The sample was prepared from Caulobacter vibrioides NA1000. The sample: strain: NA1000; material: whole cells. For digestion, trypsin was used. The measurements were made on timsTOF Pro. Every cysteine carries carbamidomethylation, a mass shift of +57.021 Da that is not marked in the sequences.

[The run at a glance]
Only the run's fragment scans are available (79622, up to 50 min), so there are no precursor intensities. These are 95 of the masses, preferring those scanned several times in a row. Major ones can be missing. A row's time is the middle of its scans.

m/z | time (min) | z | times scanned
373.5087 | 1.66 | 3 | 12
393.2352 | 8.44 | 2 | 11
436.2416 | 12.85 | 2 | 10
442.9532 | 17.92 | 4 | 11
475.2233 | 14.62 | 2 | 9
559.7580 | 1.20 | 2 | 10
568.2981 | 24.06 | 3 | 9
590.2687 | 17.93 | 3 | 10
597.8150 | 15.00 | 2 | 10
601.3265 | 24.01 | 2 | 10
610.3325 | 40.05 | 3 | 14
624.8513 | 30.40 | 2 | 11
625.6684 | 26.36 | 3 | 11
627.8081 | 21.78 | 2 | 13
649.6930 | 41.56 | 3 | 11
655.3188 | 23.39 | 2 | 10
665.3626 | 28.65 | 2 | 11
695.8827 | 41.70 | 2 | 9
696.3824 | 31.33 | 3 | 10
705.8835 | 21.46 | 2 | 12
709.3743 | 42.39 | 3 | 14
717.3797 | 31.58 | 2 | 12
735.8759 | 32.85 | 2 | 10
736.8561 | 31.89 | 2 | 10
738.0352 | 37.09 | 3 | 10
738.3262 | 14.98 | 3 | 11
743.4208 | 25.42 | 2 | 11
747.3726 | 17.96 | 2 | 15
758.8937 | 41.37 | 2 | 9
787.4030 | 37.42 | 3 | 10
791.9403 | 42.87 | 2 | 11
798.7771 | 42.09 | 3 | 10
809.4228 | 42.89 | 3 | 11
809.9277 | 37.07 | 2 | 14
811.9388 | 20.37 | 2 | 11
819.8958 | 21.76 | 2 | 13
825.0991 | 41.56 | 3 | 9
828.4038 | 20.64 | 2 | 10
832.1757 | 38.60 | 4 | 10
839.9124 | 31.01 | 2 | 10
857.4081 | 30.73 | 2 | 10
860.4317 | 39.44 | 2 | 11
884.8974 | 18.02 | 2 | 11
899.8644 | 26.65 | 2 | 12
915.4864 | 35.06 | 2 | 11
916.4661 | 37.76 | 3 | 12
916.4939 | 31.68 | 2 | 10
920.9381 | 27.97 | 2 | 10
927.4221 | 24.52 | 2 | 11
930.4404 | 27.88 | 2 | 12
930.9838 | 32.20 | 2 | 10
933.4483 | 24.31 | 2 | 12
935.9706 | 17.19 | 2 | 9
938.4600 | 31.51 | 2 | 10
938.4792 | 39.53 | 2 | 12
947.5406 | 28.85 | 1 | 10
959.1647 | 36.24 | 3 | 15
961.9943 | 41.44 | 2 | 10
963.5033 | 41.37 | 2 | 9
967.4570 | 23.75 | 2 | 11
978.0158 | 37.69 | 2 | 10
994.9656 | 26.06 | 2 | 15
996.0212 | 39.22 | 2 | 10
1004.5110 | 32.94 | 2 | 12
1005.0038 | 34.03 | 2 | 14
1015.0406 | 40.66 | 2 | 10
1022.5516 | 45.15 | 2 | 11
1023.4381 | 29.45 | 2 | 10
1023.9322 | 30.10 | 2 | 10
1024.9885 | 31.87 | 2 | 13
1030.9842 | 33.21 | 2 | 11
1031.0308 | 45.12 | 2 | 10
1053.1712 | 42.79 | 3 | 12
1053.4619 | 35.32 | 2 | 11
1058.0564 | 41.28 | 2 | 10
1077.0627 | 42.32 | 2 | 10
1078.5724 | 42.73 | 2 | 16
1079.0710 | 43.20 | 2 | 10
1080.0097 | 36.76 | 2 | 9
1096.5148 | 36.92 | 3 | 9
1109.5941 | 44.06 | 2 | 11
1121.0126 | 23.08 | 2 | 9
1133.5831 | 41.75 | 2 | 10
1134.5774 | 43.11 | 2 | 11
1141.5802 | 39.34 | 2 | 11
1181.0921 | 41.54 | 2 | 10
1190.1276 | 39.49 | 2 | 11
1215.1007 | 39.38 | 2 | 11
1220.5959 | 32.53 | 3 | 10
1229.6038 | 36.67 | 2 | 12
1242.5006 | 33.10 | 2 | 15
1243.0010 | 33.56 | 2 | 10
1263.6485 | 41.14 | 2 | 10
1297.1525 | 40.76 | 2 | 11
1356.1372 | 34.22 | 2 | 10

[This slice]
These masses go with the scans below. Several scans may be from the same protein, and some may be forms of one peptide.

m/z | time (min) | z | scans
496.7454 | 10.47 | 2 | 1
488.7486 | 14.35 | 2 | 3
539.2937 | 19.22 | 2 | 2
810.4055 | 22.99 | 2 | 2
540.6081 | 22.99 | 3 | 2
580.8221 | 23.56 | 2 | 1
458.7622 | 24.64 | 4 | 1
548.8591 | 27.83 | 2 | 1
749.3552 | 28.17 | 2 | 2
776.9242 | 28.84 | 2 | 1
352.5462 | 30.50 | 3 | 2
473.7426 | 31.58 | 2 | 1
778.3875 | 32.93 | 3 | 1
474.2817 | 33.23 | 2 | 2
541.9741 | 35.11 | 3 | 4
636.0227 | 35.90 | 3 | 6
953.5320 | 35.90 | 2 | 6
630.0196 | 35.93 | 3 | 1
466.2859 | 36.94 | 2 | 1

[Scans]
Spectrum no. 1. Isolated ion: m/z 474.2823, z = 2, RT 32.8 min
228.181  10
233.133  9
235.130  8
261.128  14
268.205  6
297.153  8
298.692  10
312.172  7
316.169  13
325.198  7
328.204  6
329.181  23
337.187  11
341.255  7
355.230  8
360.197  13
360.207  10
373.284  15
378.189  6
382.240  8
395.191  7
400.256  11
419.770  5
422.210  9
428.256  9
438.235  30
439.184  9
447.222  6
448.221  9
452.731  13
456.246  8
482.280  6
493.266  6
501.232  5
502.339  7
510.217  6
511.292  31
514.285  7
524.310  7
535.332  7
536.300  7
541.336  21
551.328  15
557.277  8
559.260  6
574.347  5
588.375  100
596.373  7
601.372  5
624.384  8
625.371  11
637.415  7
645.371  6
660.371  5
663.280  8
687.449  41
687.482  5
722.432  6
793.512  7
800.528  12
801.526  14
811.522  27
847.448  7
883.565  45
Assigned peaks: {"a2": 233.133, "b2": 261.128, "b3": 360.197, "y3": 373.284, "internal-LVSQ": 428.256, "b5-CH4SO": 511.292, "b5-H2O": 557.277, "y5": 588.375, "y6": 687.449, "y7": 800.528}
Best match: M(+15.99)LVSQILK
Confidence in the match: 0.99
Other possibilities: none close

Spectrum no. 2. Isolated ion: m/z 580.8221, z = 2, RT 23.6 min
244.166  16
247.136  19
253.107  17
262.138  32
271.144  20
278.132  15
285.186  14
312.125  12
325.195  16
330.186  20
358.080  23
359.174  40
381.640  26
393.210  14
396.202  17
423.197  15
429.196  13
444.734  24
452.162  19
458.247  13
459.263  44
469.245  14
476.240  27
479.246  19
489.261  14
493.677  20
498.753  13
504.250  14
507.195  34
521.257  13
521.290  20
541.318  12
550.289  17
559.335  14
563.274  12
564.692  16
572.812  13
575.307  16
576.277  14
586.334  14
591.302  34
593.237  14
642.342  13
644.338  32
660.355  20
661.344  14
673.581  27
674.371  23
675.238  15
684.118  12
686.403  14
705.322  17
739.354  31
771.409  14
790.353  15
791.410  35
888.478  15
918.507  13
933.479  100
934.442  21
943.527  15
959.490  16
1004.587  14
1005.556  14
Assigned peaks: {"y2": 262.138, "y4": 476.240, "b10-H2O++": 498.753, "y5": 575.307, "b6": 586.334, "y6": 674.371, "y9": 933.479}
Best match: KVGAMVVVDDK
Confidence in the match: 0.99
Other possibilities: none close

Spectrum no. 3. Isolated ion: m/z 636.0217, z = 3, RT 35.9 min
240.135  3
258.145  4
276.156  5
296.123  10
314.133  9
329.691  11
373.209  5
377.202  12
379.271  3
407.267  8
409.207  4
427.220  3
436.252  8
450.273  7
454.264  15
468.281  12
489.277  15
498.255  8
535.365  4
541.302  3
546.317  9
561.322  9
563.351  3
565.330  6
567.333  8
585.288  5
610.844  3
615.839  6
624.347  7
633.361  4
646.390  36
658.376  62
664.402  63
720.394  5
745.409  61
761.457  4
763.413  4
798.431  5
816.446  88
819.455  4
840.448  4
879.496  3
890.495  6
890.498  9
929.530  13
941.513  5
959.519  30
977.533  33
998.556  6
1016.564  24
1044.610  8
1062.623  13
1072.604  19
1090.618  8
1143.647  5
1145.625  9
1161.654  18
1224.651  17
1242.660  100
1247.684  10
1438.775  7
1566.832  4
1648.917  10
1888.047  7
Assigned peaks: {"b2-H2O": 240.135, "b2": 258.145, "y2": 276.156, "internal-PES-H2O": 296.123, "internal-PES": 314.133, "y6++": 329.691, "y7++": 373.209, "y3": 377.202, "internal-PLPV": 407.267, "internal-PESI": 427.220, "b4-H2O": 450.273, "b4": 468.281, "internal-PESIA": 498.255, "y5": 561.322, "b5": 565.330, "internal-PESIAS": 585.288, "b12-H2O++": 615.839, "internal-PLPVPE": 633.361, "b6-H2O": 646.390, "y6": 658.376, "b6": 664.402, "y7": 745.409, "b7": 761.457, "y8-H2O": 798.431, "y8": 816.446, "b8": 890.498, "y9": 929.530, "b9-H2O": 959.519, "b9": 977.533, "y10-H2O": 998.556, "y10": 1016.564, "a10": 1062.623, "b10-H2O": 1072.604, "b10": 1090.618, "b11-H2O": 1143.647, "b11": 1161.654, "y12-H2O": 1224.651, "y12": 1242.660, "y14": 1438.775, "y16": 1648.917}
Best match: EKPLPVPESIASPALTEK
Confidence in the match: 0.99
Other possibilities: none close

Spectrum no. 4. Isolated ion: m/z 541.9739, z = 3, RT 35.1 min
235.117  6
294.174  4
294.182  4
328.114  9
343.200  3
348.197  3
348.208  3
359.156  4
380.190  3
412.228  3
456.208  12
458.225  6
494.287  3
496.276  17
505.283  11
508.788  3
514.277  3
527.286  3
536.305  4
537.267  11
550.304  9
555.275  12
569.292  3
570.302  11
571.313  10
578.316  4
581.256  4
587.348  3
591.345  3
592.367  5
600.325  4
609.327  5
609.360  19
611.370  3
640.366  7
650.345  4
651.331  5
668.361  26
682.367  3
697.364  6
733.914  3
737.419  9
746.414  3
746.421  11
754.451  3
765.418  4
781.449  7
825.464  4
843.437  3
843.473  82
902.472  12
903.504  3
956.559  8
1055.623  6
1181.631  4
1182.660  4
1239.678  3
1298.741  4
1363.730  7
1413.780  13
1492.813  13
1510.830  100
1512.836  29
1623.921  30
Assigned peaks: {"internal-PH": 235.117, "y2": 294.182, "internal-PDD": 328.114, "internal-DKV": 343.200, "internal-DDK": 359.156, "internal-PDDK": 456.208, "internal-DDKV": 458.225, "y4": 496.276, "p-NH3+++": 536.305, "internal-PDDKV": 555.275, "b5": 569.292, "y5-H2O": 591.345, "y10++": 592.367, "y5": 609.360, "a6": 640.366, "b6-H2O": 650.345, "b6-NH3": 651.331, "b6": 668.361, "internal-PHLTTF": 697.364, "y6": 746.421, "b7": 781.449, "y7-H2O": 825.464, "y7": 843.473, "y8": 956.559, "y9": 1055.623, "y11": 1298.741, "y12": 1413.780, "y13-H2O": 1492.813, "y13": 1510.830, "p": 1623.921}
Best match: LPDDKVIPHLTTFK
Confidence in the match: 0.99
Other possibilities: none close

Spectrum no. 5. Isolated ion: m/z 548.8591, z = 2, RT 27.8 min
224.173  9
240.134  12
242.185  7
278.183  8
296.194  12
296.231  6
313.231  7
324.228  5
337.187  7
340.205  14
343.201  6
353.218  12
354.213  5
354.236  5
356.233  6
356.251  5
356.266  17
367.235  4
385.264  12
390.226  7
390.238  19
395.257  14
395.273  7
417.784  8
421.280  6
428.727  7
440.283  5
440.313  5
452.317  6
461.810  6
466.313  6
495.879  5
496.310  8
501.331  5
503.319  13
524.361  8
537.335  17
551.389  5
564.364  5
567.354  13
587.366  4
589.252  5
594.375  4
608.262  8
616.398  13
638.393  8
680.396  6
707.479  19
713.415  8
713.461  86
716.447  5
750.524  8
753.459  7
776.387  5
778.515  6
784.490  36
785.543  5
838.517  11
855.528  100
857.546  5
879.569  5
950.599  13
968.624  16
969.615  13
Assigned peaks: {"b2-H2O": 224.173, "internal-AAP": 240.134, "b2": 242.185, "b3-NH3": 296.194, "internal-PLI": 324.228, "internal-IAAP": 353.218, "b4-NH3": 367.235, "y4": 390.238, "b9++": 440.283, "internal-PLIAT": 496.310, "y5": 503.319, "y6": 616.398, "b7": 707.479, "y7": 713.461, "a8": 750.524, "b8": 778.515, "y8": 784.490, "y9-NH3": 838.517, "y9": 855.528, "b9": 879.569, "b10": 950.599, "y10": 968.624}
Best match: KIAAPLIATAK
Confidence in the match: 0.99
Other possibilities: none close

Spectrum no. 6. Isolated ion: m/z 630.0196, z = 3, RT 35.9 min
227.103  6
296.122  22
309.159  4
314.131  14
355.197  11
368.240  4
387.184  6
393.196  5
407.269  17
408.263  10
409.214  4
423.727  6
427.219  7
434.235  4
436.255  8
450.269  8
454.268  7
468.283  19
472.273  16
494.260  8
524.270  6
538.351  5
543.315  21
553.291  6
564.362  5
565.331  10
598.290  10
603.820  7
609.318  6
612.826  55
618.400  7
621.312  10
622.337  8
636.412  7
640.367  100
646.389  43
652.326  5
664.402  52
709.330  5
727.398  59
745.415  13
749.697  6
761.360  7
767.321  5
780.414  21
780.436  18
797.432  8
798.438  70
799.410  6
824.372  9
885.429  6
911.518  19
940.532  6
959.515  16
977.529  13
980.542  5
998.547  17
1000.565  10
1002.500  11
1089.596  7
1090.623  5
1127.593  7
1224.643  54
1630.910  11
Against scan 3, this peptide measures about 18.01 Da lighter. The peaks in common include that scan's b4, b5, b6, b9 and b10. Shifted by that mass: scan 3's y5 to 543.315, y6 to 640.367, y7 to 727.398, y8 to 798.438, y9 to 911.518.
Assigned peaks: {"internal-PE": 227.103, "b3": 355.197, "internal-PESI": 427.219, "b4-H2O": 450.269, "y4-H2O": 454.268, "b4": 468.283, "y4": 472.273, "internal-PALT(-18.01)E": 494.260, "y5": 543.315, "b5": 565.331, "y12-H2O++": 603.820, "y12++": 612.826, "a6": 636.412, "y6": 640.367, "b6-H2O": 646.389, "b6": 664.402, "y7": 727.398, "y8": 798.438, "y9": 911.518, "b9-H2O": 959.515, "b9": 977.529, "y10-H2O": 980.542, "y10": 998.547, "b10": 1090.623, "y11": 1127.593, "y12": 1224.643, "y16": 1630.910}
Best match: EKPLPVPESIASPALT(-18.01)EK
Confidence in the match: 0.65
Other possibilities: EKPLPVPESIASPALTE(-18.01)K, 0.25
The doubt is over which residue is modified.

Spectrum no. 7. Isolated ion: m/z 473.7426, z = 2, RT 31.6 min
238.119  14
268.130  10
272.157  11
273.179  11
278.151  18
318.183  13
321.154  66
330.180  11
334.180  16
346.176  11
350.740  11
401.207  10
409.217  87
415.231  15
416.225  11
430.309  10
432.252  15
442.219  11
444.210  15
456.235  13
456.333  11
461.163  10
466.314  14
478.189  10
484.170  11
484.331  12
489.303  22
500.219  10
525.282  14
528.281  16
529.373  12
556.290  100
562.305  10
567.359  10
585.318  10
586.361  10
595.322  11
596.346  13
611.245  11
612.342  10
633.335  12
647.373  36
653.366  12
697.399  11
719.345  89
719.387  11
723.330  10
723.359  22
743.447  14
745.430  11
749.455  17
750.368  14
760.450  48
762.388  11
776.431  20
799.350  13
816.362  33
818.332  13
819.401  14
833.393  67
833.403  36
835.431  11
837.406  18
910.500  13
Assigned peaks: {"y2-NH3": 321.154, "y3": 409.217, "y4": 556.290, "y5": 719.345, "y6-NH3": 816.362, "y6": 833.393}
Best match: LNYFAYR
Confidence in the match: 0.99
Other possibilities: none close

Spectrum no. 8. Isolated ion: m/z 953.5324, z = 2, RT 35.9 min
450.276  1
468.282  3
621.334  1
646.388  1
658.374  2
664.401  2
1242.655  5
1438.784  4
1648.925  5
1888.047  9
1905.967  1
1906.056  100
The same neutral mass as scan 3, at another charge and at about the same time. Recurring here: that scan's b4, b6, y6, y12, y14 and y16.
Assigned peaks: {"b4-H2O": 450.276, "b4": 468.282, "b6-H2O": 646.388, "y6": 658.374, "b6": 664.401, "y12": 1242.655, "y14": 1438.784, "y16": 1648.925, "p": 1906.056}
Best match: EKPLPVPESIASPALTEK
Confidence in the match: 0.60
Other possibilities: none of these, 0.40

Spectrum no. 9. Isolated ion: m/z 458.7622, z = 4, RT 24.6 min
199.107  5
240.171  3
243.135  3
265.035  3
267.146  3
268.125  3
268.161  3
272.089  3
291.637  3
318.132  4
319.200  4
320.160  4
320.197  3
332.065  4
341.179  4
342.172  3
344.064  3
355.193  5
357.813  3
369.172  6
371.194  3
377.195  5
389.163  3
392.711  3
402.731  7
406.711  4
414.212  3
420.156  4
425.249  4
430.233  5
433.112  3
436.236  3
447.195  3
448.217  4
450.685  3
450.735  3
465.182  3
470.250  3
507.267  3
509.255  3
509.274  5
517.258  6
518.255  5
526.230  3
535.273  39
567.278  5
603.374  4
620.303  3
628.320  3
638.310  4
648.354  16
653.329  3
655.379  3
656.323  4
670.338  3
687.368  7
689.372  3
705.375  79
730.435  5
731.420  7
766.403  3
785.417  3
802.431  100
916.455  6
Assigned peaks: nothing assigned
Best match: unknown
Part of the spectrum fits: LPGISETAK (2+), giving y3 319.200, y5 535.273, y6 648.354, y7 705.375, y8 802.431

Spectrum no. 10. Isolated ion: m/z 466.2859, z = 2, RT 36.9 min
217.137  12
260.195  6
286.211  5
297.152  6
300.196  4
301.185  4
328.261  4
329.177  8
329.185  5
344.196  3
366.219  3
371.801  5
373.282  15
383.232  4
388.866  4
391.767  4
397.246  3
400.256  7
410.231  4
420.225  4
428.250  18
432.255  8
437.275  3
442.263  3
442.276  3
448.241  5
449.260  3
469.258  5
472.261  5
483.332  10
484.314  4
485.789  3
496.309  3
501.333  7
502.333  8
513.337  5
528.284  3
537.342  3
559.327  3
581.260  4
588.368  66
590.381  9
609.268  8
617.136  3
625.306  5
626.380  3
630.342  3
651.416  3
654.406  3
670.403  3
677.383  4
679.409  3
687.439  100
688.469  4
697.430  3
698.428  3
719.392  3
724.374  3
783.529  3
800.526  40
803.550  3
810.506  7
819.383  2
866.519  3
Against scan 1, the neutral mass is about 15.99 Da lighter. The peaks in common include scan 1's y3, y5, y6 and y7. Shifted by that mass: that scan's b3 to 344.196.
Assigned peaks: {"a2": 217.137, "y2": 260.195, "b3": 344.196, "y3": 373.282, "y7-H2O++": 391.767, "internal-LVSQ": 428.250, "internal-SQIL": 442.263, "y4-NH3": 484.314, "y4": 501.333, "y5": 588.368, "y6-NH3": 670.403, "y6": 687.439, "y7": 800.526}
Best match: MLVSQILK
Confidence in the match: 0.99
Other possibilities: none close

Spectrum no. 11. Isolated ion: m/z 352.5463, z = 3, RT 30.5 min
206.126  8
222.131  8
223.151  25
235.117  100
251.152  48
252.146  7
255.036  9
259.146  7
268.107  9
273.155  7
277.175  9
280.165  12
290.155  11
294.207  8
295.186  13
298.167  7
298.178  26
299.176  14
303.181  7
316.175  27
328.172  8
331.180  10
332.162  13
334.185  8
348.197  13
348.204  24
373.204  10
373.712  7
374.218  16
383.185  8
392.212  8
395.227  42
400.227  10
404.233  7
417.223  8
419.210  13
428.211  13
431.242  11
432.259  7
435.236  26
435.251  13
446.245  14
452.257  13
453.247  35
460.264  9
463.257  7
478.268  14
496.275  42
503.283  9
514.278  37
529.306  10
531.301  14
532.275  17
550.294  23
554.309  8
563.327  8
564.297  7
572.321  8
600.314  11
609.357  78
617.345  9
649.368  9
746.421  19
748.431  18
Relative to scan 4, the neutral mass is about 568.28 Da lighter. Shared peaks include that scan's y4, y5 and y6.
Assigned peaks: {"y6++": 373.712, "y3": 395.227, "y4-H2O": 478.268, "y4": 496.275, "y5": 609.357, "y6": 746.421}
Best match: VIPHLTTFK
Confidence in the match: 0.99
Other possibilities: none close

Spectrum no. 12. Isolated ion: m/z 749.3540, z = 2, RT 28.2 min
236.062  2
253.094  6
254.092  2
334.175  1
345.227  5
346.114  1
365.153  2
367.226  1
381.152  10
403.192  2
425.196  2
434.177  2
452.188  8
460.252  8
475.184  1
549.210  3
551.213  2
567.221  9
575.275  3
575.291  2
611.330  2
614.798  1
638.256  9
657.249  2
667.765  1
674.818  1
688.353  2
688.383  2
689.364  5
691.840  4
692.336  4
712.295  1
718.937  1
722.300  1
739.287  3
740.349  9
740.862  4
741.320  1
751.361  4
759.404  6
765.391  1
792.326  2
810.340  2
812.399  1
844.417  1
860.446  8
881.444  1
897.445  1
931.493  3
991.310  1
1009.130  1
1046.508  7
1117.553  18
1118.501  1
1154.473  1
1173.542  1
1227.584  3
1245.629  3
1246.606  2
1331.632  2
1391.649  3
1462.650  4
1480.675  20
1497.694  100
Assigned peaks: {"b2": 253.094, "y3": 345.227, "b3": 381.152, "b4-H2O": 434.177, "b4": 452.188, "y4": 460.252, "b5-H2O": 549.210, "b5": 567.221, "y5": 575.275, "y12-NH3++": 614.798, "b6": 638.256, "y6": 688.353, "y13++": 691.840, "y13++ 13C": 692.336, "b7": 739.287, "p-H2O++": 740.349, "y7": 759.404, "b8-H2O": 792.326, "b8": 810.340, "y8": 860.446, "y9": 931.493, "y10": 1046.508, "y11": 1117.553, "y12-H2O": 1227.584, "y12": 1245.629, "p": 1497.694}
Best match: DHQADATALDDLGR
Confidence in the match: 0.99
Other possibilities: none close

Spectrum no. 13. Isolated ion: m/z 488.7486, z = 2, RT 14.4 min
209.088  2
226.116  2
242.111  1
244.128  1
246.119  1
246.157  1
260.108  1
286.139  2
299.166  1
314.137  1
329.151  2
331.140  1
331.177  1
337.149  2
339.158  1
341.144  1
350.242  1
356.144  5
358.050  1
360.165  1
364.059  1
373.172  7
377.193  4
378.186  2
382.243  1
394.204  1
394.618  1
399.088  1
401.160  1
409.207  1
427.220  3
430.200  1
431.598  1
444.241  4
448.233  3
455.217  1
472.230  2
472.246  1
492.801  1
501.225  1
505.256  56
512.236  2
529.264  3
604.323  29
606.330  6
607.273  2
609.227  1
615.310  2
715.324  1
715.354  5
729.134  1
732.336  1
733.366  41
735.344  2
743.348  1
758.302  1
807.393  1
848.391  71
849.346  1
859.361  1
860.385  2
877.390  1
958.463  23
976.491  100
Assigned peaks: {"b2-H2O": 226.116, "b2": 244.128, "y2": 246.157, "internal-GAM": 260.108, "internal-EVG": 286.139, "b3-NH3": 356.144, "y3-NH3": 360.165, "b3": 373.172, "y3": 377.193, "y4": 448.233, "b4-NH3": 455.217, "b4": 472.246, "y5": 505.256, "b5-NH3": 512.236, "b5": 529.264, "y6": 604.323, "y7-H2O": 715.354, "y7": 733.366, "y8": 848.391, "p": 976.491}
Best match: KDEVGAMAR
Confidence in the match: 0.99
Other possibilities: none close

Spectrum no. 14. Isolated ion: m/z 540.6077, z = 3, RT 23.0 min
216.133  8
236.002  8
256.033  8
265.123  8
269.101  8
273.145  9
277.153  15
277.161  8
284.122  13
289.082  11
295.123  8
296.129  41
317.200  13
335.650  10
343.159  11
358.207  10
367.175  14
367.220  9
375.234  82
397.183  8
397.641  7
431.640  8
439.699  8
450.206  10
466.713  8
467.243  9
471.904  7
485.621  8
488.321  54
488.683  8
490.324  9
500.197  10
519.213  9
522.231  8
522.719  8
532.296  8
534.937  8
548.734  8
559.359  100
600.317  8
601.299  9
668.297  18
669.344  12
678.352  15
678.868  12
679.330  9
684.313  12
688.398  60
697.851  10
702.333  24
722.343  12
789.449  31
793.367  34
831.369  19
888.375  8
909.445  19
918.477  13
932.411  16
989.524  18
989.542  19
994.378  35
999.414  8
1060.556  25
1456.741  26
Assigned peaks: {"b2": 265.123, "y3-NH3": 358.207, "internal-TGHA": 367.175, "y3": 375.234, "internal-TTGH": 397.183, "b9++": 466.713, "y4": 488.321, "b10-H2O++": 522.231, "p-NH3+++": 534.937, "y5": 559.359, "y13-H2O++": 669.344, "y13++": 678.352, "b7-H2O": 684.313, "y6": 688.398, "b7": 702.333, "y7": 789.449, "b8": 831.369, "y8": 918.477, "b9": 932.411, "y9": 989.524, "y10": 1060.556, "y14": 1456.741}
Best match: YTTGHAAETEALVTR
Confidence in the match: 0.99
Other possibilities: none close

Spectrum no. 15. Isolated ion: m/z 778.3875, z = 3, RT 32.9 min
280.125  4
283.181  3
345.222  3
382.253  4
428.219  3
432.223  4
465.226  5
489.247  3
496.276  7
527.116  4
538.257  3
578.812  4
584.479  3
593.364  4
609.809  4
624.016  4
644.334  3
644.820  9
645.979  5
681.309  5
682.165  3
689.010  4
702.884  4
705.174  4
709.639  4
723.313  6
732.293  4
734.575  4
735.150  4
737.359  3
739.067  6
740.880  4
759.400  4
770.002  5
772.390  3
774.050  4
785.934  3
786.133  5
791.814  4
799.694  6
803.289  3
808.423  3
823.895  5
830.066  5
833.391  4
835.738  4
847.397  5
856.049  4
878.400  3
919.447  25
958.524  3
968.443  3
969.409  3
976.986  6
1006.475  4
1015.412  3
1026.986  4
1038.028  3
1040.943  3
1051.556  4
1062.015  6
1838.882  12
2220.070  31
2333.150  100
Assigned peaks: {"y3": 345.222, "b5": 496.276, "b12++": 644.334, "b14++": 737.359, "y7": 759.400, "p-H2O+++": 772.390, "y17++": 919.447, "y18-NH3++": 968.443, "y20++": 1062.015, "y21": 2220.070, "p": 2333.150}
Best match: LPAVDPSRDHQADATALDDLGR
Confidence in the match: 0.90
Other possibilities: none close

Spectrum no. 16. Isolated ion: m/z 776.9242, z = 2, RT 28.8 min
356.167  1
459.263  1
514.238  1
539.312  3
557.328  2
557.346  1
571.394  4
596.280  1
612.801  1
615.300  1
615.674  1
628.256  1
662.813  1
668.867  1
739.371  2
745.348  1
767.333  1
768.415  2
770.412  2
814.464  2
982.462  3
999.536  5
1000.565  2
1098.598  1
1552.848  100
Assigned peaks: {"y5": 571.394, "b6": 739.371, "p-NH3++": 768.415, "y7": 814.464, "b8": 982.462, "p": 1552.848}
Best match: REPIQDQDIIVAR
Confidence in the match: 0.30
Other possibilities: REPLQDQDIIVAR, 0.30; none of these, 0.40
The I/L forms fit the peaks equally well.

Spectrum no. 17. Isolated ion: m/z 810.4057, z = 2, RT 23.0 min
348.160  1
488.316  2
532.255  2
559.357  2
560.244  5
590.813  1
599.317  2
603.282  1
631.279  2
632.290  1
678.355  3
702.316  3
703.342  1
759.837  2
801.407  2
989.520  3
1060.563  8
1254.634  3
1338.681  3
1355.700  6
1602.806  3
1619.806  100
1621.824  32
Same neutral mass as scan 14, in a different charge state and at about the same time. The peaks in common include scan 14's y4, y5, y9, y10 and y13++.
Assigned peaks: {"b3-H2O": 348.160, "y4": 488.316, "y5": 559.357, "b5": 560.244, "y11++": 599.317, "a6": 603.282, "b6": 631.279, "y13++": 678.355, "b7": 702.316, "p-H2O++": 801.407, "y9": 989.520, "y10": 1060.563, "y12": 1254.634, "y13-NH3": 1338.681, "y13": 1355.700, "p": 1619.806}
Best match: YTTGHAAETEALVTR
Confidence in the match: 0.99
Other possibilities: none close

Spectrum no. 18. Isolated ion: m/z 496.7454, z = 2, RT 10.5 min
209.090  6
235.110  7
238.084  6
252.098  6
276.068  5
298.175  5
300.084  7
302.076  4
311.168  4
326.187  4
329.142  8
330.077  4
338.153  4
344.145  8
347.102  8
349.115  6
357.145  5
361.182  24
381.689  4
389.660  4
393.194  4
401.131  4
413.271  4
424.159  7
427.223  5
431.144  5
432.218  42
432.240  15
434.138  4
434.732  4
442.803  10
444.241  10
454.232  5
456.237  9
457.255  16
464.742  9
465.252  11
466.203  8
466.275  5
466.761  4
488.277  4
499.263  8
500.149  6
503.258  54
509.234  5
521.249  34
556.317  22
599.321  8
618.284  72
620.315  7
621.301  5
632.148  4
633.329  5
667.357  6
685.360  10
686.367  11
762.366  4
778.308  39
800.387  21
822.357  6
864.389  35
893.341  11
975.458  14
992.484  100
Compared with scan 13, this peptide measures about 15.99 Da heavier. Shifted by that mass: that scan's y3 to 393.194, y5 to 521.249, y6 to 620.315, y8 to 864.389.
Assigned peaks: {"y3": 393.194, "b4-H2O": 454.232, "y5-CH4SO": 457.255, "p-CH4SO++": 464.742, "y5": 521.249, "y6-CH4SO": 556.317, "y6": 620.315, "y7-CH4SO": 685.360, "y8-CH4SO": 800.387, "y8": 864.389, "p": 992.484}
Best match: KDEVGAM(+15.99)AR
Confidence in the match: 0.90
Other possibilities: none close
Apparently also in the isolation window: TDCDAAADR (2+), giving y3 361.182, y4 432.218, y5 503.258, y6 618.284, y8 893.341

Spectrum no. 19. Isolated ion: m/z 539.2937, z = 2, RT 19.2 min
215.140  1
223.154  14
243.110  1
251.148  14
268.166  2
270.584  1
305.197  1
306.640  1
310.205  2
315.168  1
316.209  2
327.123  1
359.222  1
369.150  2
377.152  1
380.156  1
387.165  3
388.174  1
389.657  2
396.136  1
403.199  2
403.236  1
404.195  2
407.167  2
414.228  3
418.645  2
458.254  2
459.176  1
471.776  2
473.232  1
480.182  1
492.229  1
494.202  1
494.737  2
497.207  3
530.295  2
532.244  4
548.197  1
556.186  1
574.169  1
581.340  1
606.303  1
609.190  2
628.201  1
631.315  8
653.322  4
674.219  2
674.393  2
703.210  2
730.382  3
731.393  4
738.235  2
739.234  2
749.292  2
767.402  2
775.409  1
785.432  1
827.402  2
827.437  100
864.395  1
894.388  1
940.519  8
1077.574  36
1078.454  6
Assigned peaks: {"a2": 223.154, "internal-QN": 243.110, "b2": 251.148, "y3-NH3": 387.165, "y3": 404.195, "y7++": 414.228, "p-H2O++": 530.295, "y4": 532.244, "y5": 631.315, "internal-PVVQND": 653.322, "b6": 674.393, "y6": 730.382, "y7": 827.437, "y8": 940.519, "p": 1077.574}
Best match: HLPVVQNDR
Confidence in the match: 0.99
Other possibilities: none close

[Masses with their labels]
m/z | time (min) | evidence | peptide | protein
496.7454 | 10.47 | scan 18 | KDEVGAM(+15.99)AR | Methyl-accepting chemotaxis protein (A0A0H3C535)
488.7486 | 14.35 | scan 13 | KDEVGAMAR | Methyl-accepting chemotaxis protein (A0A0H3C535)
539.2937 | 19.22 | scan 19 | HLPVVQNDR | CBS domain containing protein (A0A0H3CBA0)
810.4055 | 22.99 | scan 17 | YTTGHAAETEALVTR | Methyl-accepting chemotaxis protein (A0A0H3C535)
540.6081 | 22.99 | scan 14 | YTTGHAAETEALVTR | Methyl-accepting chemotaxis protein (A0A0H3C535)
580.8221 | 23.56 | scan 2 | KVGAMVVVDDK | CBS domain containing protein (A0A0H3CBA0)
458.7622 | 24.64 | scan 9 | unlabelled | -
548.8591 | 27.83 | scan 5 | KIAAPLIATAK | Methyl-accepting chemotaxis protein (A0A0H3C535)
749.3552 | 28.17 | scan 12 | DHQADATALDDLGR | nhaA
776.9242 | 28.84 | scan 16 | REPIQDQDIIVAR (only a guess) | Methyltransferase (A0A0H3C980), if the peptide is right
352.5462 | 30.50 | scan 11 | VIPHLTTFK | Cytochrome b (A0A0H3C607)
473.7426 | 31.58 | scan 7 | LNYFAYR | msrA2
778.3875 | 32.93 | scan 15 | LPAVDPSRDHQADATALDDLGR | nhaA
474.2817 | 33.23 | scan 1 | M(+15.99)LVSQILK | CBS domain containing protein (A0A0H3CBA0)
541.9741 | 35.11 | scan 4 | LPDDKVIPHLTTFK | Cytochrome b (A0A0H3C607)
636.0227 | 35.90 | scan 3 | EKPLPVPESIASPALTEK | Cytochrome b (A0A0H3C607)
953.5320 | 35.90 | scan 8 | EKPLPVPESIASPALTEK (uncertain) | Cytochrome b (A0A0H3C607), if the peptide is right
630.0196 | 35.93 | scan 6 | EKPLPVPESIASPALT(-18.01)EK (site uncertain) | Cytochrome b (A0A0H3C607)
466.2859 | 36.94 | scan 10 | MLVSQILK | CBS domain containing protein (A0A0H3CBA0)

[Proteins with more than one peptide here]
- Scans 1, 2, 10 and 19: 3 peptides of CBS domain containing protein (CCNA_02709, A0A0H3CBA0). These scans cover residues 1-8, 34-44 and 103-111 of its 143 residues.
- Scans 3, 4, 6 and 11: 3 peptides of Cytochrome b (CCNA_00506, A0A0H3C607). These scans cover residues 359-372 and 407-424 of its 426 residues. Scan 8 may belong here too.
- Scans 5, 13, 14, 17 and 18: 3 peptides of Methyl-accepting chemotaxis protein (CCNA_00348, A0A0H3C535). These scans cover residues 164-178, 212-222 and 242-250 of its 667 residues.
- Scans 12 and 15: 2 peptides of Na(+)/H(+) antiporter NhaA (nhaA, Q9AAZ2). These scans cover residues 388-409 of its 413 residues.